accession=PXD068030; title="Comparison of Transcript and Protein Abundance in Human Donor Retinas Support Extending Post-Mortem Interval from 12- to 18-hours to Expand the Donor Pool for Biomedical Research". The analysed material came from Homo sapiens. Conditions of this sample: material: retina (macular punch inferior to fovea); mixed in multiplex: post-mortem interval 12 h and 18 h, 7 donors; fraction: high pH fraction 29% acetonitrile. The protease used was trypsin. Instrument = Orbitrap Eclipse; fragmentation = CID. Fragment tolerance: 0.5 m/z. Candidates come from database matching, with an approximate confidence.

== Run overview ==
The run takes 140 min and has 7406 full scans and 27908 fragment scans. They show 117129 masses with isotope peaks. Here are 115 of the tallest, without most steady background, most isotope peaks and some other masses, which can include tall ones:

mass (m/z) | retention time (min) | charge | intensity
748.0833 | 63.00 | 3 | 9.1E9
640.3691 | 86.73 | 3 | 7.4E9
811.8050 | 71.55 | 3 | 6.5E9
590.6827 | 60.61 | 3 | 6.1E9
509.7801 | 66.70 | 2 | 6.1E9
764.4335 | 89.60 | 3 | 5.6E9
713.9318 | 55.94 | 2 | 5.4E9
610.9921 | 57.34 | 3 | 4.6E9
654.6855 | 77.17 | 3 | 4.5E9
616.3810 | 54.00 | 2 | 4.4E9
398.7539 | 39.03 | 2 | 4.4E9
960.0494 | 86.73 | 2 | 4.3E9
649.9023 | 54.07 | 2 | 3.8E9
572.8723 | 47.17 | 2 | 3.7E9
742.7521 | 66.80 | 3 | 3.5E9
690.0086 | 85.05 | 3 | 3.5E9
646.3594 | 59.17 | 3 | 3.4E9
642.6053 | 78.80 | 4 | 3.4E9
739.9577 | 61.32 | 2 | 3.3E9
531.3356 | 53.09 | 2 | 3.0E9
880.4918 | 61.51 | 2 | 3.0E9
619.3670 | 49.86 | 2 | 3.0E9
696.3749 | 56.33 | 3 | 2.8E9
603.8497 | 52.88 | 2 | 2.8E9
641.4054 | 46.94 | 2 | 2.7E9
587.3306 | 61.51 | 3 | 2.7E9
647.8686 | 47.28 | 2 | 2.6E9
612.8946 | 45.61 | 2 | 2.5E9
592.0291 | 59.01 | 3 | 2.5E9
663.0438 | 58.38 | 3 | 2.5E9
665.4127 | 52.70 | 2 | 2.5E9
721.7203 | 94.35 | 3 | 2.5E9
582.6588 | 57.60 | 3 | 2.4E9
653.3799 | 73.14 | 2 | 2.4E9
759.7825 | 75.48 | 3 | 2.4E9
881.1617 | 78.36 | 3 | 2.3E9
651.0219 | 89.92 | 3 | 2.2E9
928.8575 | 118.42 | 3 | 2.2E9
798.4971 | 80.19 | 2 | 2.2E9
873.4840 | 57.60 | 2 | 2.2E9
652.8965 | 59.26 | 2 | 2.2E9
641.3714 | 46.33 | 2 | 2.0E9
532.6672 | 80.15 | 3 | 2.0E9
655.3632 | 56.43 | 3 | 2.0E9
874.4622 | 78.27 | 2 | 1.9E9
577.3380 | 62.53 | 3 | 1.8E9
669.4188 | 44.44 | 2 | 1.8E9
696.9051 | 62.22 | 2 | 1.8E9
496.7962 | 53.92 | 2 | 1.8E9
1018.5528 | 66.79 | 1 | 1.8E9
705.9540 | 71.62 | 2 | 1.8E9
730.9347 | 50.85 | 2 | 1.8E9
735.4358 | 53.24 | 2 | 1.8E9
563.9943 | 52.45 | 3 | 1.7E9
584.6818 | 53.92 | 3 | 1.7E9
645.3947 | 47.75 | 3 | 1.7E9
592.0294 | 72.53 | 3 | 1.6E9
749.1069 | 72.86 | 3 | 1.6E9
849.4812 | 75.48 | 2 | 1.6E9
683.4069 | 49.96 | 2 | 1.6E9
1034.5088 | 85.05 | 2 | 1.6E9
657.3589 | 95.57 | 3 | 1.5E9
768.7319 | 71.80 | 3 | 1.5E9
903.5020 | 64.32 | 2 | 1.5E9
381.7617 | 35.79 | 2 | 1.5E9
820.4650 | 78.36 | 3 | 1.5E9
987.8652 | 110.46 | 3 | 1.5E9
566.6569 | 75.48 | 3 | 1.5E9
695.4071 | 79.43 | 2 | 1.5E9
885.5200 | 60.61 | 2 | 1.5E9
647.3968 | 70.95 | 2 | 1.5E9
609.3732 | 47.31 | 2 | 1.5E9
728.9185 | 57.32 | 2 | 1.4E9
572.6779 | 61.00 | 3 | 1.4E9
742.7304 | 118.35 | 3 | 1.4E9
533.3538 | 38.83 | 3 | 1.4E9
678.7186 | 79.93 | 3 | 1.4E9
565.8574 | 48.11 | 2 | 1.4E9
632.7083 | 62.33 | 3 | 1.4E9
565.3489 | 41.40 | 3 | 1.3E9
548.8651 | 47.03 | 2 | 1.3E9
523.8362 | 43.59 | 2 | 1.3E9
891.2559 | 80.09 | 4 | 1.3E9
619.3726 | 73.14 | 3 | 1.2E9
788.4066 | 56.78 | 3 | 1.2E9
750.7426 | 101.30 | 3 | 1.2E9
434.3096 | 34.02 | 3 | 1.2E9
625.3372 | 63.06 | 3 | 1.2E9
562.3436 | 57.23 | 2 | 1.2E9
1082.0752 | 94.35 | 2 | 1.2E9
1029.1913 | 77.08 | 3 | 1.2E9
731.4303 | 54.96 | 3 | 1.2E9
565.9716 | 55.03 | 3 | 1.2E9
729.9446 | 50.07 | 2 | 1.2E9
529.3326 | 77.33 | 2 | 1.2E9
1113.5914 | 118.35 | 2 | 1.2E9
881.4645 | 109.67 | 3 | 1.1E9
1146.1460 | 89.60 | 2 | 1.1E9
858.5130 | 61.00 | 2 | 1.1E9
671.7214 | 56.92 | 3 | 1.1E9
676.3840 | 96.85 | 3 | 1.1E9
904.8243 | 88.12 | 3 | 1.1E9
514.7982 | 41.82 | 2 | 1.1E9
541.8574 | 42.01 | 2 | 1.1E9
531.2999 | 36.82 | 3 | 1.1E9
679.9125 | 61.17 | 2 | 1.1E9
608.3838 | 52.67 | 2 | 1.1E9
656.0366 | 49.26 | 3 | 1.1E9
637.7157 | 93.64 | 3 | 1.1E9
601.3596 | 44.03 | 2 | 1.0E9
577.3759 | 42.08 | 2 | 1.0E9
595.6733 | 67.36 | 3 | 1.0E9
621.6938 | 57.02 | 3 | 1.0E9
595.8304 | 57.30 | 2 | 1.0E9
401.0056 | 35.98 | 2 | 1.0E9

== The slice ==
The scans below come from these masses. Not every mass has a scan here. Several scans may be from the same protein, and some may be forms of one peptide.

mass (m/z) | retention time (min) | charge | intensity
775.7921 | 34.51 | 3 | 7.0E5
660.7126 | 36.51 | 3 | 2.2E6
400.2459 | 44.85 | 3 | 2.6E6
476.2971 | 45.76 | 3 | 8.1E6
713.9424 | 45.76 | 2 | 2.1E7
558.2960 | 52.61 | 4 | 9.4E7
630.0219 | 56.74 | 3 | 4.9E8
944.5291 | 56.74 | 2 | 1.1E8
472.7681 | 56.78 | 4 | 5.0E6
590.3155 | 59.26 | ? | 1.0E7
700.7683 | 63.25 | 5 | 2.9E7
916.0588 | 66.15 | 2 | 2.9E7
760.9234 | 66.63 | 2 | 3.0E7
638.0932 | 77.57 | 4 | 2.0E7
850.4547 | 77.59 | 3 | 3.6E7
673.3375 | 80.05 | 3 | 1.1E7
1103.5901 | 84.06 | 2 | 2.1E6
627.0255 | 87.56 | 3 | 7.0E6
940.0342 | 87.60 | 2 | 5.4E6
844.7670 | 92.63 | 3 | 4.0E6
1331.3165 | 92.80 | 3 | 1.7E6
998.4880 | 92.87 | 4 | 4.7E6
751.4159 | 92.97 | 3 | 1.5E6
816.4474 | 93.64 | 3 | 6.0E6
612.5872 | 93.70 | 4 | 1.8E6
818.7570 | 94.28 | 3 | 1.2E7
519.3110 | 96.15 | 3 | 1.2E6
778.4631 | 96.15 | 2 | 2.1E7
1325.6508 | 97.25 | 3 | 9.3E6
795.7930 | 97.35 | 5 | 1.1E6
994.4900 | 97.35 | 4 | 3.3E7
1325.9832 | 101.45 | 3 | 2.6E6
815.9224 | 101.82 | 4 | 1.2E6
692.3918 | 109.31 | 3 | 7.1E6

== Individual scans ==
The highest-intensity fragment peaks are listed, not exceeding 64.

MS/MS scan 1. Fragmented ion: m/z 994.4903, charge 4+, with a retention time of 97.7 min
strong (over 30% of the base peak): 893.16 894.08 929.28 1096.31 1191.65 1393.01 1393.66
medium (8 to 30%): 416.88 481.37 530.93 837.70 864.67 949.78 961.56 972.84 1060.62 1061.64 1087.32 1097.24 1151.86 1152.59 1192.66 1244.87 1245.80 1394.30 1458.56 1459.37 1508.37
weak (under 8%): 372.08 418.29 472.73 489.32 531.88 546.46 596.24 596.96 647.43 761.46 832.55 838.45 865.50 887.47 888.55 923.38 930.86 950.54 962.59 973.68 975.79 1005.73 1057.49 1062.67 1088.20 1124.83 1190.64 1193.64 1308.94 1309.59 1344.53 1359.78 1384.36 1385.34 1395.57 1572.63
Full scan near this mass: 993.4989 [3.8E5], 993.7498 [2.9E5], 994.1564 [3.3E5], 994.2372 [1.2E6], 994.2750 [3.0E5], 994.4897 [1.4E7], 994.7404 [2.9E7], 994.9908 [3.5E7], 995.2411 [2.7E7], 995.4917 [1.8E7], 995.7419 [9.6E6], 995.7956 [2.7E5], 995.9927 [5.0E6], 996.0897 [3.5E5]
Call: [TMTpro]-IAGTNAEVMPAQWEFQIGPC[Carbamidomethyl]EGISMGDHLWVAR (prob. 99%)
From: Glutamine synthetase (GLUL, P15104)
Fragment matches: 1393.01 is y(24)²⁺; 893.16 is y(16)²⁺; 1096.31 is b(17)²⁺; 1393.66 is b(23)-H2O²⁺; 1191.65 is b(9); 530.93 is b(8)²⁺; 864.67 is y(15)²⁺; 1192.66 is b(9) isotope; 1244.87 is y(21)²⁺; 1060.62 is b(8); 972.84 is y(25)³⁺; 949.78 is y(17)²⁺; 1151.86 is y(20)²⁺; 961.56 is b(7); 1458.56 is y(25)²⁺; 481.37 is b(7)²⁺; 1087.32 is y(19)²⁺ or b(17)-H2O²⁺; 837.70 is b(13)²⁺; 1061.64 is b(8) isotope; 416.88 is b(6)²⁺; 418.29 is b(1); 761.46 is b(5); 962.59 is b(7) isotope; 1124.83 is b(18)²⁺; 647.43 is b(4); 489.32 is b(2); 832.55 is b(6); 1359.78 is b(11); 546.46 is b(3)

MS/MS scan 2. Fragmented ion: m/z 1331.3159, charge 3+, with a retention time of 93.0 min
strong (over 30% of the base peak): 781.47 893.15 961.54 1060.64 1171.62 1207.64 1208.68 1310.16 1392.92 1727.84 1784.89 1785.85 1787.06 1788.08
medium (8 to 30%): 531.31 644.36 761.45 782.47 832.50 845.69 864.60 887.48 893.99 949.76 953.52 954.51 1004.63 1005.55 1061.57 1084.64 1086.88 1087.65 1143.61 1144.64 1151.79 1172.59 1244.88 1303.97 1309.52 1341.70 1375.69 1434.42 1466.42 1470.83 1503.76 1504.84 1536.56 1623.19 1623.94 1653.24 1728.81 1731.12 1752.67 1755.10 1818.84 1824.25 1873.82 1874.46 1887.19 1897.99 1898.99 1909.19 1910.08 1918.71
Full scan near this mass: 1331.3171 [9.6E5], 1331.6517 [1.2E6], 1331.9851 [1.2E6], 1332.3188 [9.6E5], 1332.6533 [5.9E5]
Call: [TMTpro]-IAGTNAEVM[Oxidation]PAQWEFQIGPC[Carbamidomethyl]EGISMGDHLWVAR as its M+1 isotope (prob. 95%)
From: Glutamine synthetase (GLUL, P15104)
Fragment matches: 1784.89 is y(16); 1207.64 is b(9); 1785.85 is y(16) isotope; 1060.64 is b(8); 1171.62 is y(10); 1392.92 is y(24)²⁺; 893.15 is y(16)²⁺; 1727.84 is y(15); 1208.68 is b(9) isotope; 961.54 is b(7); 781.47 is y(6); 1503.76 is b(12); 1172.59 is y(10) isotope; 953.52 is y(8); 864.60 is y(15)²⁺; 1728.81 is y(15) isotope; 949.76 is y(17)²⁺; 1897.99 is y(17); 1061.57 is b(8) isotope; 1466.42 is y(25)²⁺; 1244.88 is y(21)²⁺; 1341.70 is y(12); 1873.82 is b(31)²⁺; 1731.12 is b(29)²⁺; 1898.99 is y(17) isotope; 1084.64 is y(9); 832.50 is b(6); 782.47 is y(6) isotope; 1818.84 is b(14); 1824.25 is b(30)²⁺; 1151.79 is y(20)²⁺; 531.31 is y(4); 1375.69 is b(11); 761.45 is b(5); 954.51 is y(8) isotope; 644.36 is y(5); 1470.83 is y(13); 1504.84 is b(12) isotope; 1909.19 is b(32)²⁺; 1004.63 is y(18)-H2O²⁺

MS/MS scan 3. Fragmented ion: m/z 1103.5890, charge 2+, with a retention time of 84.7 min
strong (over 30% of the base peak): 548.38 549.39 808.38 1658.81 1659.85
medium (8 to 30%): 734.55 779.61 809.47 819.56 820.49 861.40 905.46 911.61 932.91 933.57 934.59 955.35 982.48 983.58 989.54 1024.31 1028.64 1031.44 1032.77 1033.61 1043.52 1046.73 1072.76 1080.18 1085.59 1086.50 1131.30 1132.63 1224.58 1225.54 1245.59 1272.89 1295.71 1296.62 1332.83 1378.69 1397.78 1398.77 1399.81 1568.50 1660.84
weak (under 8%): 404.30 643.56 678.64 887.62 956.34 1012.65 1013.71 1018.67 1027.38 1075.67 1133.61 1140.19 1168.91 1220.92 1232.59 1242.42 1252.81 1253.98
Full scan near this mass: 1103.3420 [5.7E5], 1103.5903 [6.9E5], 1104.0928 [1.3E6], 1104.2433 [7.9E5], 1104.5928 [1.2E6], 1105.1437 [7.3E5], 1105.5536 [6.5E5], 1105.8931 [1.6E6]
Call: [TMTpro]-VC[Carbamidomethyl]EDFGVIATFDPK[TMTpro] (prob. 99%)
From: Glutamine synthetase (GLUL, P15104)
Fragment matches: 548.38 is y(2); 1658.81 is b(12); 1659.85 is b(12) isotope; 808.38 is b(4); 549.39 is y(2) isotope; 1224.58 is b(8); 1398.77 is y(10); 1399.81 is y(10) isotope; 955.35 is b(5); 982.48 is y(6); 809.47 is b(4) isotope; 1295.71 is b(9); 1296.62 is b(9) isotope; 911.61 is y(5); 1378.69 is b(10)-H2O; 956.34 is b(5) isotope; 1012.65 is b(6); 404.30 is b(1)

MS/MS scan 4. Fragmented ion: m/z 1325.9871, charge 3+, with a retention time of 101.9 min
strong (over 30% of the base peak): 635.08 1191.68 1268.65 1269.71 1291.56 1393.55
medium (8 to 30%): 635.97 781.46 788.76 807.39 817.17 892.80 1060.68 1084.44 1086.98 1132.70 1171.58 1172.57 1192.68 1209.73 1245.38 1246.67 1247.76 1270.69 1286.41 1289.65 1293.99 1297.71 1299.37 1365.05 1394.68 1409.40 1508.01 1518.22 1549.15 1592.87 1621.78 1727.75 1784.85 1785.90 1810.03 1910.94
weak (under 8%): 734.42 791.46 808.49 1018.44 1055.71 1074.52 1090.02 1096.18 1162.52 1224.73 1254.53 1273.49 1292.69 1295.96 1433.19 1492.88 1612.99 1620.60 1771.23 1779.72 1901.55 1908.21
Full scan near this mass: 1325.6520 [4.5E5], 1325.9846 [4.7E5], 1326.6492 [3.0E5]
Call: [TMTpro]-IAGTNAEVMPAQWEFQIGPC[Carbamidomethyl]EGISMGDHLWVAR as its M+1 isotope (prob. 85%)
From: Glutamine synthetase (GLUL, P15104)
Fragment matches: 1191.68 is b(9); 1393.55 is b(23)-H2O²⁺; 1784.85 is y(16); 1171.58 is y(10); 1060.68 is b(8); 1192.68 is b(9) isotope; 1727.75 is y(15); 892.80 is y(16)²⁺; 781.46 is y(6); 1172.57 is y(10) isotope; 1508.01 is y(26)²⁺; 1084.44 is y(9); 1096.18 is b(17)²⁺

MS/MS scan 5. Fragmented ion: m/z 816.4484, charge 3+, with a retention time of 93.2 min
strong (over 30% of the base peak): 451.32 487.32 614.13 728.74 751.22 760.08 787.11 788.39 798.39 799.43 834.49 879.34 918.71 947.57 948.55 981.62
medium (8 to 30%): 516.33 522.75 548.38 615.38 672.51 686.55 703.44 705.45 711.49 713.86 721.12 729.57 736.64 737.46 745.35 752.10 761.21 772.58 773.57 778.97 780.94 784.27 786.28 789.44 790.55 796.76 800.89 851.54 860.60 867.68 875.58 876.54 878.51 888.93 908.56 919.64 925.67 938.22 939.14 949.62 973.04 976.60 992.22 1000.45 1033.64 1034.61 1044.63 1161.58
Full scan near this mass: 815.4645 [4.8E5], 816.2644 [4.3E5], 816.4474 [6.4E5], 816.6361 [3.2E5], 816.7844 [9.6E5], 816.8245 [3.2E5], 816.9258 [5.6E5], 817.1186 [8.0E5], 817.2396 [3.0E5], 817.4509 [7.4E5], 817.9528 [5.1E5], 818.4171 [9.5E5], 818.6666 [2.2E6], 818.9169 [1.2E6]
Call: [TMTpro]-SLAEELPLEQGFTIVFHGR (prob. 99%)
From: 1-phosphatidylinositol 4,5-bisphosphate phosphodiesterase delta-4 (PLCD4, Q9BRC7)
Fragment matches: 947.57 is b(6); 751.22 is y(13)²⁺; 948.55 is b(6) isotope; 487.32 is b(2)-H2O; 834.49 is b(5); 736.64 is b(11)²⁺; 615.38 is y(5); 851.54 is b(13)-H2O²⁺; 1033.64 is y(9); 516.33 is y(4); 976.60 is y(8); 1034.61 is y(9) isotope; 1044.63 is b(7); 860.60 is b(13)²⁺; 1161.58 is y(10); 548.38 is a(3); 705.45 is b(4)

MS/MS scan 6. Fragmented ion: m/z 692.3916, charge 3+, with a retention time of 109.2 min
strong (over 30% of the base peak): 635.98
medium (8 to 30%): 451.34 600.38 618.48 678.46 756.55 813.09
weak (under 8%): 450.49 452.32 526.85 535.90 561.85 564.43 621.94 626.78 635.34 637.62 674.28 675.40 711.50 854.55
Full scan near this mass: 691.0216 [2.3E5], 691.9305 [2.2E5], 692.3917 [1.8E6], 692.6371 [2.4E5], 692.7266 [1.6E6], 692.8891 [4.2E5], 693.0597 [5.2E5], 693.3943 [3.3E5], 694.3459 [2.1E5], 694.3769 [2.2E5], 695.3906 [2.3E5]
Call: [TMTpro]-IESLMDEIEFLK[TMTpro] (prob. 90%)
From: Peripherin (PRPH, P41219)
Fragment matches: 756.55 is b(10)²⁺; 813.09 is b(11)²⁺; 451.34 is y(1); 618.48 is b(8)²⁺; 564.43 is y(2); 452.32 is y(1) isotope

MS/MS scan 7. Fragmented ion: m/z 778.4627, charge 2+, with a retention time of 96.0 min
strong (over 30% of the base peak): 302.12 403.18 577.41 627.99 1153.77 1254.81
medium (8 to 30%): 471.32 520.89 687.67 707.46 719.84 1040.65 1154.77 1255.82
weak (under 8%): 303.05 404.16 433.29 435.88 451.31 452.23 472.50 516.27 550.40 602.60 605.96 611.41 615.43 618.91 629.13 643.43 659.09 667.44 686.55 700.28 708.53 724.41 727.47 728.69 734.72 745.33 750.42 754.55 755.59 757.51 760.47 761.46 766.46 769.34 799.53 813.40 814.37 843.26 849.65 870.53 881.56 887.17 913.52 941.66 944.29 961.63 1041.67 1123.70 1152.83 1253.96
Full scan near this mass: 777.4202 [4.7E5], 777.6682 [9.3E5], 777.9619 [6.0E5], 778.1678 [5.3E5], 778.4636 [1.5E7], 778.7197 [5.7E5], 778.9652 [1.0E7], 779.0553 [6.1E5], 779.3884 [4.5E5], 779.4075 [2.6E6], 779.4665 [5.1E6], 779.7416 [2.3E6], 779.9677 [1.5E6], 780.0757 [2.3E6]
Call: [TMTpro]-QPIGVAAVITPW (prob. 99%)
From: Succinate-semialdehyde dehydrogenase, mitochondrial (ALDH5A1, P51649)
Fragment matches: 1254.81 is b(10); 1153.77 is b(9); 302.12 is y(2); 403.18 is y(3); 1255.82 is b(10) isotope; 1040.65 is b(8); 1154.77 is b(9) isotope; 799.53 is b(5); 516.27 is y(4); 941.66 is b(7); 1041.67 is b(8) isotope; 1123.70 is y(11); 757.51 is y(7); 433.29 is b(1); 404.16 is y(3) isotope; 686.55 is y(6); 913.52 is y(9); 870.53 is b(6); 643.43 is b(3)

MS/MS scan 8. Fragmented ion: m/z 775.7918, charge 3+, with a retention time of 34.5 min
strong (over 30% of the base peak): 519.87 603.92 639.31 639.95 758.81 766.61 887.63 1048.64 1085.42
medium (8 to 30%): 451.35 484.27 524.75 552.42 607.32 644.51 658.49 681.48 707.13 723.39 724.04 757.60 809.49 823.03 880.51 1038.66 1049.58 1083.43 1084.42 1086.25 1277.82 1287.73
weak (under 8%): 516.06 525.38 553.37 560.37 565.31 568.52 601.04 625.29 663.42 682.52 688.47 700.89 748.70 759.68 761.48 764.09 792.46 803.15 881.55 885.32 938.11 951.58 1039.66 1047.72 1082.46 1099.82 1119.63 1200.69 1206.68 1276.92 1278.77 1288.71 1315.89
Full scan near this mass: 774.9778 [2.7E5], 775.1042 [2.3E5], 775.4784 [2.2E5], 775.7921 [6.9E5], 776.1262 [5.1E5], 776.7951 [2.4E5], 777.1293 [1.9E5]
Call: [TMTpro]-K[TMTpro]TEAPAAPAAQETK[TMTpro] (prob. 99%)
From: Brain acid soluble protein 1 (BASP1, P80723)
Fragment matches: 639.31 is b(7)²⁺; 1048.64 is y(7); 603.92 is b(6)²⁺; 887.63 is b(12)²⁺; 519.87 is b(4)²⁺; 758.81 is b(10)²⁺; 723.39 is b(9)²⁺; 552.42 is y(2); 823.03 is b(11)²⁺; 1277.82 is b(7); 681.48 is y(3); 809.49 is y(4); 524.75 is y(7)²⁺; 880.51 is y(5); 484.27 is b(3)²⁺; 1049.58 is y(7) isotope; 451.35 is y(1); 1287.73 is y(10); 1038.66 is b(4); 644.51 is y(10)²⁺; 682.52 is y(3) isotope; 1119.63 is y(8); 560.37 is y(8)²⁺; 881.55 is y(5) isotope; 1039.66 is b(4) isotope; 951.58 is y(6); 1206.68 is b(6); 792.46 is y(4)-NH3; 553.37 is y(2) isotope; 568.52 is b(5)²⁺; 1288.71 is y(10) isotope; 663.42 is y(3)-H2O; 938.11 is b(13)²⁺; 1278.77 is b(7) isotope

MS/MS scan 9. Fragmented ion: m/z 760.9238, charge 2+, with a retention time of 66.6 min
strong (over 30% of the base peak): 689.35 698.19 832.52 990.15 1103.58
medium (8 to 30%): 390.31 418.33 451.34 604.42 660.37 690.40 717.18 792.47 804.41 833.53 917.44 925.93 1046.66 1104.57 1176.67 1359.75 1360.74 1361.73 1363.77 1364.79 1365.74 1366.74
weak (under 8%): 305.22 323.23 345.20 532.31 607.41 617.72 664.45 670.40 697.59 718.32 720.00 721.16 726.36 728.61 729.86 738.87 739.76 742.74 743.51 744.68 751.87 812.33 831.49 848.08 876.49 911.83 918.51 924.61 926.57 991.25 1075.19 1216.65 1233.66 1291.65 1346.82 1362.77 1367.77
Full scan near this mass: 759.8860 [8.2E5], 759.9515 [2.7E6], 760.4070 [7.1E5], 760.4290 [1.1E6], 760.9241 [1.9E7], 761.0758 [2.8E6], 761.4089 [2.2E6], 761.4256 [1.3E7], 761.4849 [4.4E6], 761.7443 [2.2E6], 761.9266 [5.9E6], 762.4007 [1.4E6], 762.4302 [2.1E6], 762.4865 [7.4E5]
Call: [TMTpro]-IWIDGTGEGLR (prob. 99%)
From: Glutamine synthetase (GLUL, P15104)
Fragment matches: 689.35 is y(7); 832.52 is b(4); 1103.58 is y(10); 418.33 is b(1); 1176.67 is b(8); 690.40 is y(7) isotope; 1104.57 is y(10) isotope; 804.41 is y(8); 833.53 is b(4) isotope; 917.44 is y(9); 604.42 is b(2); 390.31 is a(1); 1346.82 is b(10); 918.51 is y(9) isotope; 1216.65 is b(9)-NH3; 1233.66 is b(9)

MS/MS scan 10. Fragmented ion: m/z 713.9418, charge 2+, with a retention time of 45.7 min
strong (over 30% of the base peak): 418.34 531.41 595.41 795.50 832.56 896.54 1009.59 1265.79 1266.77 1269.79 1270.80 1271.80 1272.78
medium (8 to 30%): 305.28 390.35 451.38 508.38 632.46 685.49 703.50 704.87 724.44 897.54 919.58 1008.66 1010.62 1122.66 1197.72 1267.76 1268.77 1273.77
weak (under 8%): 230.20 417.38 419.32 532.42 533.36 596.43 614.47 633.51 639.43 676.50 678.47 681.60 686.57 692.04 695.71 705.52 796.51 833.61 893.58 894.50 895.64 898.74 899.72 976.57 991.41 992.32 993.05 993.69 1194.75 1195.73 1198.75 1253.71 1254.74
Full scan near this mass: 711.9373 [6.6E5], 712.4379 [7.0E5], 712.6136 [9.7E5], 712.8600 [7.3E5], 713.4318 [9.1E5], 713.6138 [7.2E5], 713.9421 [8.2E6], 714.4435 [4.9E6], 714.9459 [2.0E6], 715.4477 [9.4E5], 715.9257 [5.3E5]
Call: [TMTpro]-IITAESGK[TMTpro] (prob. 99%)
From: Succinate-semialdehyde dehydrogenase, mitochondrial (ALDH5A1, P51649)
Fragment matches: 1009.59 is y(7); 418.34 is b(1); 896.54 is y(6); 531.41 is b(2); 595.41 is y(3); 832.56 is b(5); 795.50 is y(5); 632.46 is b(3); 724.44 is y(4); 704.87 is parent-H2O²⁺; 390.35 is a(1); 508.38 is y(2); 1010.62 is y(7) isotope; 919.58 is b(6); 451.38 is y(1); 897.54 is y(6) isotope; 703.50 is b(4); 685.49 is b(4)-H2O; 976.57 is b(7); 833.61 is b(5) isotope; 419.32 is b(1) isotope; 532.42 is b(2) isotope; 686.57 is b(4)-H2O isotope; 796.51 is y(5) isotope; 596.43 is y(3) isotope; 633.51 is b(3) isotope; 614.47 is b(3)-H2O

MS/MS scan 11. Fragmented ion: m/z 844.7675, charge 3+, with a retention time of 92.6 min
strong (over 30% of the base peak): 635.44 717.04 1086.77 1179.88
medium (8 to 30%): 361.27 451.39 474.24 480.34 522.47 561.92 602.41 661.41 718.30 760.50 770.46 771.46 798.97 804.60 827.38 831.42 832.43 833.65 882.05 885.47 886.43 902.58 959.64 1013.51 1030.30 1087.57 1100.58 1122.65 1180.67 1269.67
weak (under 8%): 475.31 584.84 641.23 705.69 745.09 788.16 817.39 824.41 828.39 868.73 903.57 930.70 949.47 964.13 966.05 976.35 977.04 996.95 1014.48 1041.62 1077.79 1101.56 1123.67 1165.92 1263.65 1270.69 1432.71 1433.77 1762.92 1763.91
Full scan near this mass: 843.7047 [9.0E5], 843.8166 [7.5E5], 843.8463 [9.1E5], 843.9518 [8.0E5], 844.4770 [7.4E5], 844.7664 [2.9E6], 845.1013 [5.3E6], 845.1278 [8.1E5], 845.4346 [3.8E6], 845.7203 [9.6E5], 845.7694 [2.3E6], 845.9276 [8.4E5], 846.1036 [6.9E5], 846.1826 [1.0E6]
Call: [TMTpro]-AADVGLAGYFYSQDPAQIWR (prob. 99%)
From: Succinate-semialdehyde dehydrogenase, mitochondrial (ALDH5A1, P51649)
Fragment matches: 1086.77 is b(18)²⁺; 1179.88 is b(19)²⁺; 635.44 is b(10)²⁺; 717.04 is b(11)²⁺; 770.46 is y(6); 561.92 is b(9)²⁺; 885.47 is y(7); 1122.65 is b(9); 760.50 is b(12)²⁺; 1100.58 is y(9); 361.27 is y(2); 474.24 is y(3); 480.34 is b(8)²⁺; 882.05 is b(14)²⁺; 902.58 is b(7); 1013.51 is y(8); 771.46 is y(6) isotope; 1030.30 is b(17)²⁺; 1269.67 is b(10); 959.64 is b(8); 831.42 is b(6); 886.43 is y(7) isotope; 661.41 is b(4); 718.30 is b(5); 602.41 is y(4); 1263.65 is y(10); 1014.48 is y(8) isotope; 1270.69 is b(10) isotope; 1432.71 is b(11); 1101.56 is y(9) isotope; 966.05 is b(16)²⁺; 903.57 is b(7) isotope; 930.70 is b(15)²⁺; 1123.67 is b(9) isotope; 475.31 is y(3) isotope; 824.41 is b(13)²⁺; 1077.79 is b(18)-H2O²⁺; 1433.77 is b(11) isotope; 1762.92 is b(14); 1763.91 is b(14) isotope; 977.04 is y(17)-H2O²⁺

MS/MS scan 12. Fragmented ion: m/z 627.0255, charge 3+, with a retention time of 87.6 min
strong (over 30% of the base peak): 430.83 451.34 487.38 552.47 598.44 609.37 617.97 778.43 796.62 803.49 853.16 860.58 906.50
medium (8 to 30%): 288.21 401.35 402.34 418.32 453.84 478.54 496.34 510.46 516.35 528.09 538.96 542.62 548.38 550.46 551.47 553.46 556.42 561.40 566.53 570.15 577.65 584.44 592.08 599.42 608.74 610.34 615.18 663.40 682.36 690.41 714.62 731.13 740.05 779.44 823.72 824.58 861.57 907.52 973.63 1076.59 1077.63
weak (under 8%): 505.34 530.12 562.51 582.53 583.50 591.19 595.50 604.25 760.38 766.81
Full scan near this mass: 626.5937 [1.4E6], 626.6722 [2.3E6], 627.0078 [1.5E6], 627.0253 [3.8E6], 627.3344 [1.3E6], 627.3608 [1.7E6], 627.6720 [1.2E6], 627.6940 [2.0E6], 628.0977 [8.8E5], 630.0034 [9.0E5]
Call: [TMTpro]-ISQGLGLQDFDLIR (prob. 99%)
From: Protein kinase C zeta type (PRKCZ, Q05513)
Fragment matches: 853.16 is b(13)²⁺; 487.38 is b(7)²⁺ or b(2)-H2O; 796.62 is b(12)²⁺; 906.50 is y(7); 778.43 is y(6); 803.49 is b(5); 860.58 is b(6); 690.41 is b(4); 538.96 is y(9)²⁺; 663.40 is y(5); 1076.59 is y(9); 907.52 is y(7) isotope; 418.32 is b(1); 453.84 is y(7)²⁺; 740.05 is b(11)²⁺; 973.63 is b(7); 510.46 is y(8)²⁺; 516.35 is y(4); 779.44 is y(6) isotope; 551.47 is b(8)²⁺; 682.36 is b(10)²⁺; 861.57 is b(6) isotope; 288.21 is y(2); 401.35 is y(3); 1077.63 is y(9) isotope; 478.54 is b(7)-H2O²⁺; 595.50 is y(10)²⁺; 760.38 is y(6)-H2O; 505.34 is b(2)

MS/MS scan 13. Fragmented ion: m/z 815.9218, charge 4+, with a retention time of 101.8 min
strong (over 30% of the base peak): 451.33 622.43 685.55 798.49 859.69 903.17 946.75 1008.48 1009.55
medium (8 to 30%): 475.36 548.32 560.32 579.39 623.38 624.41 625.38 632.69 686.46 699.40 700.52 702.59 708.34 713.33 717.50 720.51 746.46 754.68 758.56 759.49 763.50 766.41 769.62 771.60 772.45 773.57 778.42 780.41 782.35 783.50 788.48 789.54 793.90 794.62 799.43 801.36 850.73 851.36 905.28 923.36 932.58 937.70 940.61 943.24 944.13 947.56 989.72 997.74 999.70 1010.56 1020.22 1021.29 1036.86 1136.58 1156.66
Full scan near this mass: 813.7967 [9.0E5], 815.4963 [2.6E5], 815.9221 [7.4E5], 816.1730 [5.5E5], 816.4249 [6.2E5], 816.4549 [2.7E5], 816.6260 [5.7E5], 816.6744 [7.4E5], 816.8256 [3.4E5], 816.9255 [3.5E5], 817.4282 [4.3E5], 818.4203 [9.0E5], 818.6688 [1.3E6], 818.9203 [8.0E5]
Call: [TMTpro]-TVEEEESNFSSPLMLWLQQEQK[TMTpro] (prob. 99%)
From: Histone-lysine N-methyltransferase 2A (KMT2A, Q03164)
Fragment matches: 685.55 is b(9)²⁺; 946.75 is y(13)²⁺; 859.69 is y(11)²⁺; 903.17 is y(12)²⁺; 451.33 is y(1); 943.24 is b(14)²⁺; 763.50 is b(4) or b(11)-H2O²⁺; 579.39 is y(2); 708.34 is y(3); 772.45 is b(11)²⁺; 1020.22 is y(14)²⁺; 999.70 is b(15)²⁺

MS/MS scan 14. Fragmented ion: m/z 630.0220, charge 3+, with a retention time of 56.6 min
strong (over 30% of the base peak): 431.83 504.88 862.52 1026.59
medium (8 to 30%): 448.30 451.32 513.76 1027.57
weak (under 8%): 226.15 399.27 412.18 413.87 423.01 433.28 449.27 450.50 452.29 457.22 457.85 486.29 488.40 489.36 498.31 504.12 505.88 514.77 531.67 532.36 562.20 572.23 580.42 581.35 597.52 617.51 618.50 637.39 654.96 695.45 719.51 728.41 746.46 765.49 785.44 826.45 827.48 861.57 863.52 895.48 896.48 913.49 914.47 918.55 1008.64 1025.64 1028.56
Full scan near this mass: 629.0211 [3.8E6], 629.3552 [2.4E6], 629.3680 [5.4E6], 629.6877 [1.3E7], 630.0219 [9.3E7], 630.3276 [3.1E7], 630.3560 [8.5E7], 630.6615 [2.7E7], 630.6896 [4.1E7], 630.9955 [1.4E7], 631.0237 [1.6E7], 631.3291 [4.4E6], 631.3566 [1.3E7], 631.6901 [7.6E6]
Call: [TMTpro]-QVYMSLPQGEK[TMTpro] (prob. 99%)
From: Glutamine synthetase (GLUL, P15104)
Fragment matches: 431.83 is y(5)²⁺; 1026.59 is b(6); 862.52 is y(5); 504.88 is b(6)-H2O²⁺; 1027.57 is b(6) isotope; 448.30 is b(5)-H2O²⁺; 451.32 is y(1); 513.76 is b(6)²⁺; 863.52 is y(5) isotope; 895.48 is b(5)-H2O; 654.96 is b(9)²⁺; 580.42 is y(2); 637.39 is y(3); 913.49 is b(5); 457.22 is b(5)²⁺; 488.40 is y(6)²⁺; 826.45 is b(4); 617.51 is b(8)-H2O²⁺; 695.45 is b(3); 452.29 is y(1) isotope; 827.48 is b(4) isotope; 914.47 is b(5) isotope

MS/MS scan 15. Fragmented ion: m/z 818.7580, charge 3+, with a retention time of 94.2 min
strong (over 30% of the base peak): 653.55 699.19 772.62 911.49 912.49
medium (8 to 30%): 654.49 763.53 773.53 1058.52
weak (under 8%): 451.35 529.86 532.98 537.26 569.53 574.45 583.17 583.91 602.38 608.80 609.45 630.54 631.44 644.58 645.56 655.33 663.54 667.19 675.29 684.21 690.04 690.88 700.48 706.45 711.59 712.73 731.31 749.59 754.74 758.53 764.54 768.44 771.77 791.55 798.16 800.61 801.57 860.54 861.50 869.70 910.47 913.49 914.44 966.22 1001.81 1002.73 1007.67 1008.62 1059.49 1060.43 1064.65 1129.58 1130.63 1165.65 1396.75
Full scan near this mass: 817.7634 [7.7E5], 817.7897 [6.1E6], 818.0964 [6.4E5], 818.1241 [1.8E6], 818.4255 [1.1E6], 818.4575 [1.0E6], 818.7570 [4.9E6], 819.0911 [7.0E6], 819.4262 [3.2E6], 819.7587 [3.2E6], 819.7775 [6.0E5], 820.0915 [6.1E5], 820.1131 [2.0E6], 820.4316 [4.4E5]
Call: [TMTpro]-IVITEFGTC[Carbamidomethyl]AFPDPC[Trioxidation]K[TMTpro] (prob. 90%)
From: Retinoid isomerohydrolase (RPE65, Q16518)
Fragment matches: 911.49 is y(5); 772.62 is b(11)²⁺; 699.19 is b(10)²⁺; 912.49 is y(5) isotope; 763.53 is b(11)-H2O²⁺; 1058.52 is y(6); 690.04 is b(10)-H2O²⁺; 663.54 is b(9)²⁺; 860.54 is b(5); 1007.67 is b(6); 1059.49 is y(6) isotope; 451.35 is y(1); 630.54 is b(3); 574.45 is b(8)-H2O²⁺; 1129.58 is y(7); 529.86 is y(6)²⁺; 1002.73 is b(15)²⁺; 602.38 is y(2); 1165.65 is b(8); 1396.75 is b(10); 861.50 is b(5) isotope; 1130.63 is y(7) isotope; 1008.62 is b(6) isotope; 631.44 is b(3) isotope; 1064.65 is b(7)

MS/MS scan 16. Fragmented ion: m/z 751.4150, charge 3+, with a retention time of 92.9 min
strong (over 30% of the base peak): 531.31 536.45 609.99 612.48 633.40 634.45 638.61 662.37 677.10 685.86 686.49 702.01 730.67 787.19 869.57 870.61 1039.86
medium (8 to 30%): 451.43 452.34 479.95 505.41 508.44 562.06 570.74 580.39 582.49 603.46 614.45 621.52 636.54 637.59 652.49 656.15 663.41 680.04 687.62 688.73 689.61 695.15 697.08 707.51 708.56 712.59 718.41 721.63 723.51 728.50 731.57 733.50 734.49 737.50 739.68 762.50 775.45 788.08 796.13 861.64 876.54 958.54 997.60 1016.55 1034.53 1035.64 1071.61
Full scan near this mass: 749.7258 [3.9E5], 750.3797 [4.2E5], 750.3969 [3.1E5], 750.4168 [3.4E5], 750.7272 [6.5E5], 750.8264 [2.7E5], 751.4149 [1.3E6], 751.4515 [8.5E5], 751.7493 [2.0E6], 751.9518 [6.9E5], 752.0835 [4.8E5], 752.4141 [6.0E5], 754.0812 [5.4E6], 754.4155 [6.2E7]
Call: [TMTpro]-ISQEPVLFGTTIMENIR (prob. 99%)
From: Mitochondrial potassium channel ATP-binding subunit (ABCB8, Q9NUT2)
Fragment matches: 787.19 is b(12)-H2O²⁺; 633.40 is b(3); 730.67 is b(11)-H2O²⁺; 662.37 is y(5); 609.99 is b(8)²⁺; 531.31 is y(4); 1039.86 is b(16)²⁺; 638.61 is b(9)²⁺; 634.45 is b(3) isotope; 739.68 is b(11)²⁺; 861.64 is b(13)²⁺; 775.45 is y(6); 505.41 is b(2); 1034.53 is y(9); 958.54 is b(6); 663.41 is y(5) isotope; 1035.64 is y(9) isotope; 762.50 is b(4); 1071.61 is b(7); 796.13 is b(12)²⁺; 876.54 is y(7)

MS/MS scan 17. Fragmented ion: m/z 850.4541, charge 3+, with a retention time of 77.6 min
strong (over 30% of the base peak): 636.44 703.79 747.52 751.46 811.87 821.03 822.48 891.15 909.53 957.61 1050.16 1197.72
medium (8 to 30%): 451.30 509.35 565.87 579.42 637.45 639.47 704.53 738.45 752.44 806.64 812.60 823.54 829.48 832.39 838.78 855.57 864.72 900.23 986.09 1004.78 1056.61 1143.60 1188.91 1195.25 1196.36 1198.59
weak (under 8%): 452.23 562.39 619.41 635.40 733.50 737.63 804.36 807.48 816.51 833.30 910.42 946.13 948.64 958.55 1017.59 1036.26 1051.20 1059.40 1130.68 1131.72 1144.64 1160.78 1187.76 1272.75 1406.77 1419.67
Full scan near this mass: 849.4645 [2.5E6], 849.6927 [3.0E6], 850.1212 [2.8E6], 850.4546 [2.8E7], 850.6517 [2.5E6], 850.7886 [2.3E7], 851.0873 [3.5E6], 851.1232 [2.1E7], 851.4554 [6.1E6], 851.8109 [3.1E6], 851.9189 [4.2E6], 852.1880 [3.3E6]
Call: [TMTpro]-RAEVQELFESFSADGQK[TMTpro] (prob. 99%)
From: 1-phosphatidylinositol 4,5-bisphosphate phosphodiesterase delta-4 (PLCD4, Q9BRC7)
Fragment matches: 957.61 is b(14)²⁺; 1050.16 is b(16)²⁺; 891.15 is b(13)-H2O²⁺; 636.44 is y(3); 703.79 is b(9)²⁺; 747.52 is b(10)²⁺; 751.46 is y(4); 909.53 is y(6); 811.87 is b(11)-H2O²⁺; 821.03 is b(11)²⁺; 822.48 is y(5); 986.09 is b(15)²⁺; 451.30 is y(1); 900.23 is b(13)²⁺; 639.47 is b(8)²⁺; 864.72 is b(12)²⁺; 565.87 is b(7)²⁺; 738.45 is b(10)-H2O²⁺; 1143.60 is y(8); 509.35 is b(6)²⁺; 637.45 is y(3) isotope; 855.57 is b(12)-H2O²⁺; 1056.61 is y(7); 752.44 is y(4) isotope; 579.42 is y(2); 823.54 is y(5) isotope; 1406.77 is b(9); 948.64 is b(14)-H2O²⁺; 1144.64 is y(8) isotope; 733.50 is y(4)-H2O; 1130.68 is b(7); 910.42 is y(6) isotope; 562.39 is y(2)-NH3; 1272.75 is y(9); 452.23 is y(1) isotope; 1017.59 is b(6); 1419.67 is y(10); 619.41 is y(3)-NH3; 1131.72 is b(7) isotope

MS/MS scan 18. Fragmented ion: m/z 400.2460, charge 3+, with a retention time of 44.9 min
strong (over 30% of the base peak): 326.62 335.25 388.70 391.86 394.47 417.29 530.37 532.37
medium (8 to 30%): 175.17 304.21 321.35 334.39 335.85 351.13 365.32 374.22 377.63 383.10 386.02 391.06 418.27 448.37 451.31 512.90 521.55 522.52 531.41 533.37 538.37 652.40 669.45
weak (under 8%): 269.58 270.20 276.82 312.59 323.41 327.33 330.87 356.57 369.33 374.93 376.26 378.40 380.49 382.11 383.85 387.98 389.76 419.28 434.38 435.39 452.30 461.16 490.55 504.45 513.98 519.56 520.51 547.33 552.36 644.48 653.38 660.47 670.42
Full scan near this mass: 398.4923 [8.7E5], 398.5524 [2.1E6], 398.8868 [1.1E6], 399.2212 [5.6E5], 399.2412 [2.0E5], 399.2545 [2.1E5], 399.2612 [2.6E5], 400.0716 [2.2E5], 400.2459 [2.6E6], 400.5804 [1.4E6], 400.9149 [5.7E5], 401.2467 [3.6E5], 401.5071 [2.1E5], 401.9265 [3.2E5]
Call: [TMTpro]-LNHLLER (prob. 99%)
From: GPI-anchor transamidase component GPAA1 (GPAA1, O43292)
Fragment matches: 417.29 is y(3); 335.25 is b(3)²⁺; 394.47 is parent-H2O³⁺; 530.37 is y(4); 532.37 is b(2); 334.39 is y(5)²⁺; 531.41 is y(4) isotope; 512.90 is b(6)²⁺; 669.45 is b(3); 652.40 is b(3)-NH3; 533.37 is b(2) isotope; 304.21 is y(2); 175.17 is y(1); 448.37 is b(5)²⁺; 670.42 is b(3) isotope; 653.38 is b(3)-NH3 isotope

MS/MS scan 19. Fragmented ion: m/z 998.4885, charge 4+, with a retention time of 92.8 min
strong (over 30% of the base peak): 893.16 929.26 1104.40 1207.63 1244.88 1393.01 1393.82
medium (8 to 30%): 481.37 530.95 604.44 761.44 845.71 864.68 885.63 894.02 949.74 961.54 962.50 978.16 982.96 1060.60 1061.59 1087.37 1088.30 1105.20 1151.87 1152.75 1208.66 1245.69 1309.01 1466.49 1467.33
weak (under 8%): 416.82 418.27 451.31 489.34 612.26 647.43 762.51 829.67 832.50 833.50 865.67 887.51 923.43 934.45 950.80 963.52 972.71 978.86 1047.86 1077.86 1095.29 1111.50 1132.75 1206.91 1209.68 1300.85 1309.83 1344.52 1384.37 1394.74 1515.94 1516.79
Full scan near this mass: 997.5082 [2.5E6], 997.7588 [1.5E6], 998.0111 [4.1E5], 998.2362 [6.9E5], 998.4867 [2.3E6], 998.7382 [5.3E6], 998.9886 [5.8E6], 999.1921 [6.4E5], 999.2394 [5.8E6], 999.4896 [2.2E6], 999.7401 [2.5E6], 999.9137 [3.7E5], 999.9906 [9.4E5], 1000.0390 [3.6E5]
Compared with scan 1, this peptide measures about 15.99 Da heavier. Recurring here: scan 1's b(7)²⁺, b(8), y(15)²⁺, y(16)²⁺, y(17)²⁺, y(20)²⁺, y(21)²⁺ and y(24)²⁺. Shifted by that mass, divided by the ion's charge: that scan's b(9) to 1207.63, b(13)²⁺ to 845.71, b(17)²⁺ to 1104.40, b(18)²⁺ to 1132.75, y(25)²⁺ to 1466.49.
Call: [TMTpro]-IAGTNAEVM[Oxidation]PAQWEFQIGPC[Carbamidomethyl]EGISMGDHLWVAR (prob. 99%)
From: Glutamine synthetase (GLUL, P15104)
Fragment matches: 929.26 is y(24)³⁺; 893.16 is y(16)²⁺; 1393.01 is y(24)²⁺; 1104.40 is b(17)²⁺; 1207.63 is b(9); 1244.88 is y(21)²⁺; 1466.49 is y(25)²⁺; 961.54 is b(7); 978.16 is y(25)³⁺; 949.74 is y(17)²⁺; 864.68 is y(15)²⁺; 1060.60 is b(8); 1151.87 is y(20)²⁺; 1208.66 is b(9) isotope; 845.71 is b(13)²⁺; 1087.37 is y(19)²⁺; 604.44 is b(9)²⁺; 1309.01 is y(22)²⁺; 1061.59 is b(8) isotope; 481.37 is b(7)²⁺; 962.50 is b(7) isotope; 761.44 is b(5); 832.50 is b(6); 1515.94 is y(26)²⁺; 489.34 is b(2); 1132.75 is b(18)²⁺; 418.27 is b(1); 647.43 is b(4); 1095.29 is b(17)-H2O²⁺; 762.51 is b(5) isotope; 833.50 is b(6) isotope

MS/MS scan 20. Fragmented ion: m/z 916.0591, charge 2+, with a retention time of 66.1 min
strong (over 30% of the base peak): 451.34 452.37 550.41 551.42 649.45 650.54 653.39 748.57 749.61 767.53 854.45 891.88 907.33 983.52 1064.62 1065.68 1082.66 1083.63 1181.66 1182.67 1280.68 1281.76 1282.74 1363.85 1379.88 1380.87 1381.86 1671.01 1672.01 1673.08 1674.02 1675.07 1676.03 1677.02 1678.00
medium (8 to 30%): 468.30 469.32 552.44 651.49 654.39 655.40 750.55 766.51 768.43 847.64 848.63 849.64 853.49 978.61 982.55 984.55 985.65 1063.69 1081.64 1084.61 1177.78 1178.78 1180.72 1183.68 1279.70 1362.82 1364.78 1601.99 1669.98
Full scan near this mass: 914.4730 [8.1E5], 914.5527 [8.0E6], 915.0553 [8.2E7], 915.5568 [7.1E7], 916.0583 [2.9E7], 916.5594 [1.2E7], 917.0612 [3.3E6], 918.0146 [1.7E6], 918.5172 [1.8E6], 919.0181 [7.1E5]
Call: [TMTpro]-M[Oxidation]LAFAARTVVK[TMTpro] (prob. 60%)
Fragment matches: 1380.87 is b(10); 1281.76 is b(9); 451.34 is y(1); 1182.67 is b(8); 550.41 is y(2); 649.45 is y(3); 1064.62 is b(7)-NH3; 1381.86 is b(10) isotope; 1065.68 is b(7)-NH3 isotope; 1282.74 is b(9) isotope; 907.33 is parent-H2O²⁺; 1379.88 is y(10); 854.45 is b(5); 1183.68 is b(8) isotope; 750.55 is y(4); 1178.78 is y(8)-NH3; 1081.64 is b(7); 1063.69 is b(7)-H2O; 1362.82 is b(10)-H2O or y(10)-NH3; 1177.78 is y(8)-H2O

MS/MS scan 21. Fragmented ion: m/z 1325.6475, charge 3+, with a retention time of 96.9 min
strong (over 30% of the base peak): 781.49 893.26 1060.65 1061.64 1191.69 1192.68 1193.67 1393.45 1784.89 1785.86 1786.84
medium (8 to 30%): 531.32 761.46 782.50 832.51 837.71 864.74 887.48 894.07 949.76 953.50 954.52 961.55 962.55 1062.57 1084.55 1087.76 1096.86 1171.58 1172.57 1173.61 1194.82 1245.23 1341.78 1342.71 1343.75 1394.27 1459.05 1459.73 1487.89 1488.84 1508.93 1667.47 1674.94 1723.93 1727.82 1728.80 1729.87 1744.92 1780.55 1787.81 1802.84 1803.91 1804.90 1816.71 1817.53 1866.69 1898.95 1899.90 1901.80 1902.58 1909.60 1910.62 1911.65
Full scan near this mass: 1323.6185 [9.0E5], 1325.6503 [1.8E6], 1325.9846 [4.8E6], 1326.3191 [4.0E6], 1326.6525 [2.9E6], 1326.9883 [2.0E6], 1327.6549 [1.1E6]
The same neutral mass as scan 1, in a different charge state. Recurring here: scan 1's b(5), b(6), b(7), b(8), b(9), y(15)²⁺, y(16)²⁺ and y(17)²⁺.
Call: [TMTpro]-IAGTNAEVMPAQWEFQIGPC[Carbamidomethyl]EGISMGDHLWVAR (prob. 99%)
From: Glutamine synthetase (GLUL, P15104)
Fragment matches: 1191.69 is b(9); 1192.68 is b(9) isotope; 1785.86 is b(14)-NH3; 1060.65 is b(8); 1786.84 is b(14)-NH3 isotope; 1061.64 is b(8) isotope; 1784.89 is y(16); 893.26 is y(16)²⁺; 781.49 is y(6); 961.55 is b(7); 1171.58 is y(10); 953.50 is y(8); 782.50 is y(6) isotope; 1727.82 is y(15); 962.55 is b(7) isotope; 1342.71 is b(11)-NH3; 864.74 is y(15)²⁺; 949.76 is y(17)²⁺; 954.52 is y(8) isotope; 531.32 is y(4); 1487.89 is b(12); 832.51 is b(6); 1803.91 is b(14) isotope; 1341.78 is y(12) or b(11)-H2O; 1802.84 is b(14); 1084.55 is y(9); 1343.75 is b(11)-NH3 isotope; 761.46 is b(5)

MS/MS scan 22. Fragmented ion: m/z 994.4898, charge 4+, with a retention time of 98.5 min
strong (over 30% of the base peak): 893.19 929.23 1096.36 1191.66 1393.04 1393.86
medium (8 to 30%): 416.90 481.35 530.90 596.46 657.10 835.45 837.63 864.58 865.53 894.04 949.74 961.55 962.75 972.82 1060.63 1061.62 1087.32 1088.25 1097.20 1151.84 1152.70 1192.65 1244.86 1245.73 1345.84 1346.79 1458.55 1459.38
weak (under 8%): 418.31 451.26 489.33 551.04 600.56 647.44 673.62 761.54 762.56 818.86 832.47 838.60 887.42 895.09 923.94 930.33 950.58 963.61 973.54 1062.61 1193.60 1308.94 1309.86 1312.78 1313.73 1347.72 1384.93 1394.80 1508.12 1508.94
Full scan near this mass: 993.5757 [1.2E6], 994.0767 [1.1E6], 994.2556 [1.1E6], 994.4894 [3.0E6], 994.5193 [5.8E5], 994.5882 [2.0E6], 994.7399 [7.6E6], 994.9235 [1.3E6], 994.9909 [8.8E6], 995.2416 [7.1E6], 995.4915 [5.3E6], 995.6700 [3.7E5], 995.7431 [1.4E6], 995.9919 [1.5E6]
Same precursor as scan 1. Shared peaks include scan 1's y(15)²⁺, y(16)²⁺, y(17)²⁺, y(20)²⁺, y(21)²⁺, y(24)²⁺, y(25)²⁺ and y(25)³⁺.
Call: [TMTpro]-IAGTNAEVMPAQWEFQIGPC[Carbamidomethyl]EGISMGDHLWVAR (prob. 99%)
From: Glutamine synthetase (GLUL, P15104)
Fragment matches: 929.23 is y(24)³⁺; 893.19 is y(16)²⁺; 1393.04 is y(24)²⁺; 1096.36 is b(17)²⁺; 1191.66 is b(9); 972.82 is y(25)³⁺; 1244.86 is y(21)²⁺; 1192.65 is b(9) isotope; 864.58 is y(15)²⁺; 1060.63 is b(8); 949.74 is y(17)²⁺; 1151.84 is y(20)²⁺; 1087.32 is y(19)²⁺ or b(17)-H2O²⁺; 961.55 is b(7); 1458.55 is y(25)²⁺; 481.35 is b(7)²⁺; 837.63 is b(13)²⁺; 596.46 is b(9)²⁺; 416.90 is b(6)²⁺; 1061.62 is b(8) isotope; 761.54 is b(5); 418.31 is b(1); 832.47 is b(6); 489.33 is b(2); 647.44 is b(4)

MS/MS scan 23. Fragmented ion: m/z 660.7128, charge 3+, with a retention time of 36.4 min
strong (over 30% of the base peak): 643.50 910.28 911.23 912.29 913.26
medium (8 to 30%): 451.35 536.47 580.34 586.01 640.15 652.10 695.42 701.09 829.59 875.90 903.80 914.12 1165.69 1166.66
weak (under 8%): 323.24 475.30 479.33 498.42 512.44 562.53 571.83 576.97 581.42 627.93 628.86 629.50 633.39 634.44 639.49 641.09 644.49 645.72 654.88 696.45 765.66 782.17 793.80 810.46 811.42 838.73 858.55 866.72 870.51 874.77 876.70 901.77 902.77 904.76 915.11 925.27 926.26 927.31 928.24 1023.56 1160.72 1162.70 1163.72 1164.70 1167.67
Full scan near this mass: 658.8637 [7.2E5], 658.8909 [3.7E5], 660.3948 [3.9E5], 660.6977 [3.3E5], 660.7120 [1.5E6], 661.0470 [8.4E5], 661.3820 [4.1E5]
Call: [TMTpro]-K[TMTpro]GYNVN[Deamidated]DEK[TMTpro] (prob. 98%)
From: Brain acid soluble protein 1 (BASP1, P80723)
Fragment matches: 643.50 is b(6)²⁺; 701.09 is b(7)²⁺; 695.42 is y(3); 580.34 is y(2); 586.01 is b(5)²⁺; 536.47 is b(4)²⁺; 451.35 is y(1); 765.66 is b(8)²⁺; 810.46 is y(4); 696.45 is y(3) isotope; 1023.56 is y(6); 512.44 is y(6)²⁺; 581.42 is y(2) isotope; 811.42 is y(4) isotope

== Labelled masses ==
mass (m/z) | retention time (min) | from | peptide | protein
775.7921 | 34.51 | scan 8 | [TMTpro]-K[TMTpro]TEAPAAPAAQETK[TMTpro] | BASP1
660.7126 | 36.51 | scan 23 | [TMTpro]-K[TMTpro]GYNVN[Deamidated]DEK[TMTpro] | BASP1
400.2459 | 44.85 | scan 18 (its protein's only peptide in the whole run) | [TMTpro]-LNHLLER | GPAA1 (rests on one peptide)
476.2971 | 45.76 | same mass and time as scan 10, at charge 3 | [TMTpro]-IITAESGK[TMTpro] | ALDH5A1
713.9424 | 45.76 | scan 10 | [TMTpro]-IITAESGK[TMTpro] | ALDH5A1
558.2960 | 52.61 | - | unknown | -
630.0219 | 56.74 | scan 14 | [TMTpro]-QVYMSLPQGEK[TMTpro] | GLUL
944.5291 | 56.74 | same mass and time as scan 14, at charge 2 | [TMTpro]-QVYMSLPQGEK[TMTpro] | GLUL
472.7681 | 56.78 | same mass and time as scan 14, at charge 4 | [TMTpro]-QVYMSLPQGEK[TMTpro] | GLUL
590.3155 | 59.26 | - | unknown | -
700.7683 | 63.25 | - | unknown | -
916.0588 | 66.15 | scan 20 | [TMTpro]-M[Oxidation]LAFAARTVVK[TMTpro] (uncertain) | -
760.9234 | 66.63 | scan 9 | [TMTpro]-IWIDGTGEGLR | GLUL
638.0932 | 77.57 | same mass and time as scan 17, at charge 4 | [TMTpro]-RAEVQELFESFSADGQK[TMTpro] | PLCD4
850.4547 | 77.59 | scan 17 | [TMTpro]-RAEVQELFESFSADGQK[TMTpro] | PLCD4
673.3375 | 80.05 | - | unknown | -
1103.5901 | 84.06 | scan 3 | [TMTpro]-VC[Carbamidomethyl]EDFGVIATFDPK[TMTpro] | GLUL
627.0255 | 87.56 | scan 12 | [TMTpro]-ISQGLGLQDFDLIR | PRKCZ
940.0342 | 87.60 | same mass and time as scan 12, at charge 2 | [TMTpro]-ISQGLGLQDFDLIR | PRKCZ
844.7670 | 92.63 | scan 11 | [TMTpro]-AADVGLAGYFYSQDPAQIWR | ALDH5A1
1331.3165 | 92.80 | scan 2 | [TMTpro]-IAGTNAEVM[Oxidation]PAQWEFQIGPC[Carbamidomethyl]EGISMGDHLWVAR as its M+1 isotope | GLUL
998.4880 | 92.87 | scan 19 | [TMTpro]-IAGTNAEVM[Oxidation]PAQWEFQIGPC[Carbamidomethyl]EGISMGDHLWVAR | GLUL
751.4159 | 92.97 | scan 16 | [TMTpro]-ISQEPVLFGTTIMENIR | ABCB8
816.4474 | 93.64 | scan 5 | [TMTpro]-SLAEELPLEQGFTIVFHGR | PLCD4
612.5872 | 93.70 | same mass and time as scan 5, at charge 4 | [TMTpro]-SLAEELPLEQGFTIVFHGR | PLCD4
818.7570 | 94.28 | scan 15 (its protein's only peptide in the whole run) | [TMTpro]-IVITEFGTC[Carbamidomethyl]AFPDPC[Trioxidation]K[TMTpro] | RPE65 (rests on one peptide)
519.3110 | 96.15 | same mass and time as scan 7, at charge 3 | [TMTpro]-QPIGVAAVITPW | ALDH5A1
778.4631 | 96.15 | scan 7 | [TMTpro]-QPIGVAAVITPW | ALDH5A1
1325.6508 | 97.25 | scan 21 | [TMTpro]-IAGTNAEVMPAQWEFQIGPC[Carbamidomethyl]EGISMGDHLWVAR | GLUL
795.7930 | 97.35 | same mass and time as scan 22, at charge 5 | [TMTpro]-IAGTNAEVMPAQWEFQIGPC[Carbamidomethyl]EGISMGDHLWVAR | GLUL
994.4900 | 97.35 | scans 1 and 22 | [TMTpro]-IAGTNAEVMPAQWEFQIGPC[Carbamidomethyl]EGISMGDHLWVAR | GLUL
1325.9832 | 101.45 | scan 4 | [TMTpro]-IAGTNAEVMPAQWEFQIGPC[Carbamidomethyl]EGISMGDHLWVAR as its M+1 isotope | GLUL
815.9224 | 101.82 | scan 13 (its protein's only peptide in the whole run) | [TMTpro]-TVEEEESNFSSPLMLWLQQEQK[TMTpro] | KMT2A (rests on one peptide)
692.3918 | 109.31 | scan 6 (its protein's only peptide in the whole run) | [TMTpro]-IESLMDEIEFLK[TMTpro] | PRPH (rests on one peptide)

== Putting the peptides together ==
- Scans 1, 2, 3, 4, 9, 14, 19, 21 and 22: 4 peptides of Glutamine synthetase (GLUL, P15104). These scans cover residues 15-25, 31-41, 190-222 and 228-241 of its 373 residues.
- Scans 5 and 17: 2 peptides of 1-phosphatidylinositol 4,5-bisphosphate phosphodiesterase delta-4 (PLCD4, Q9BRC7). These scans cover residues 80-98 and 205-221 of its 762 residues.
- Scans 7, 10 and 11: 3 peptides of Succinate-semialdehyde dehydrogenase, mitochondrial (ALDH5A1, P51649). These scans cover residues 141-148, 193-204 and 461-480 of its 535 residues.
- Scans 8 and 23: 2 peptides of Brain acid soluble protein 1 (BASP1, P80723). These scans cover residues 10-18 and 150-163 of its 227 residues.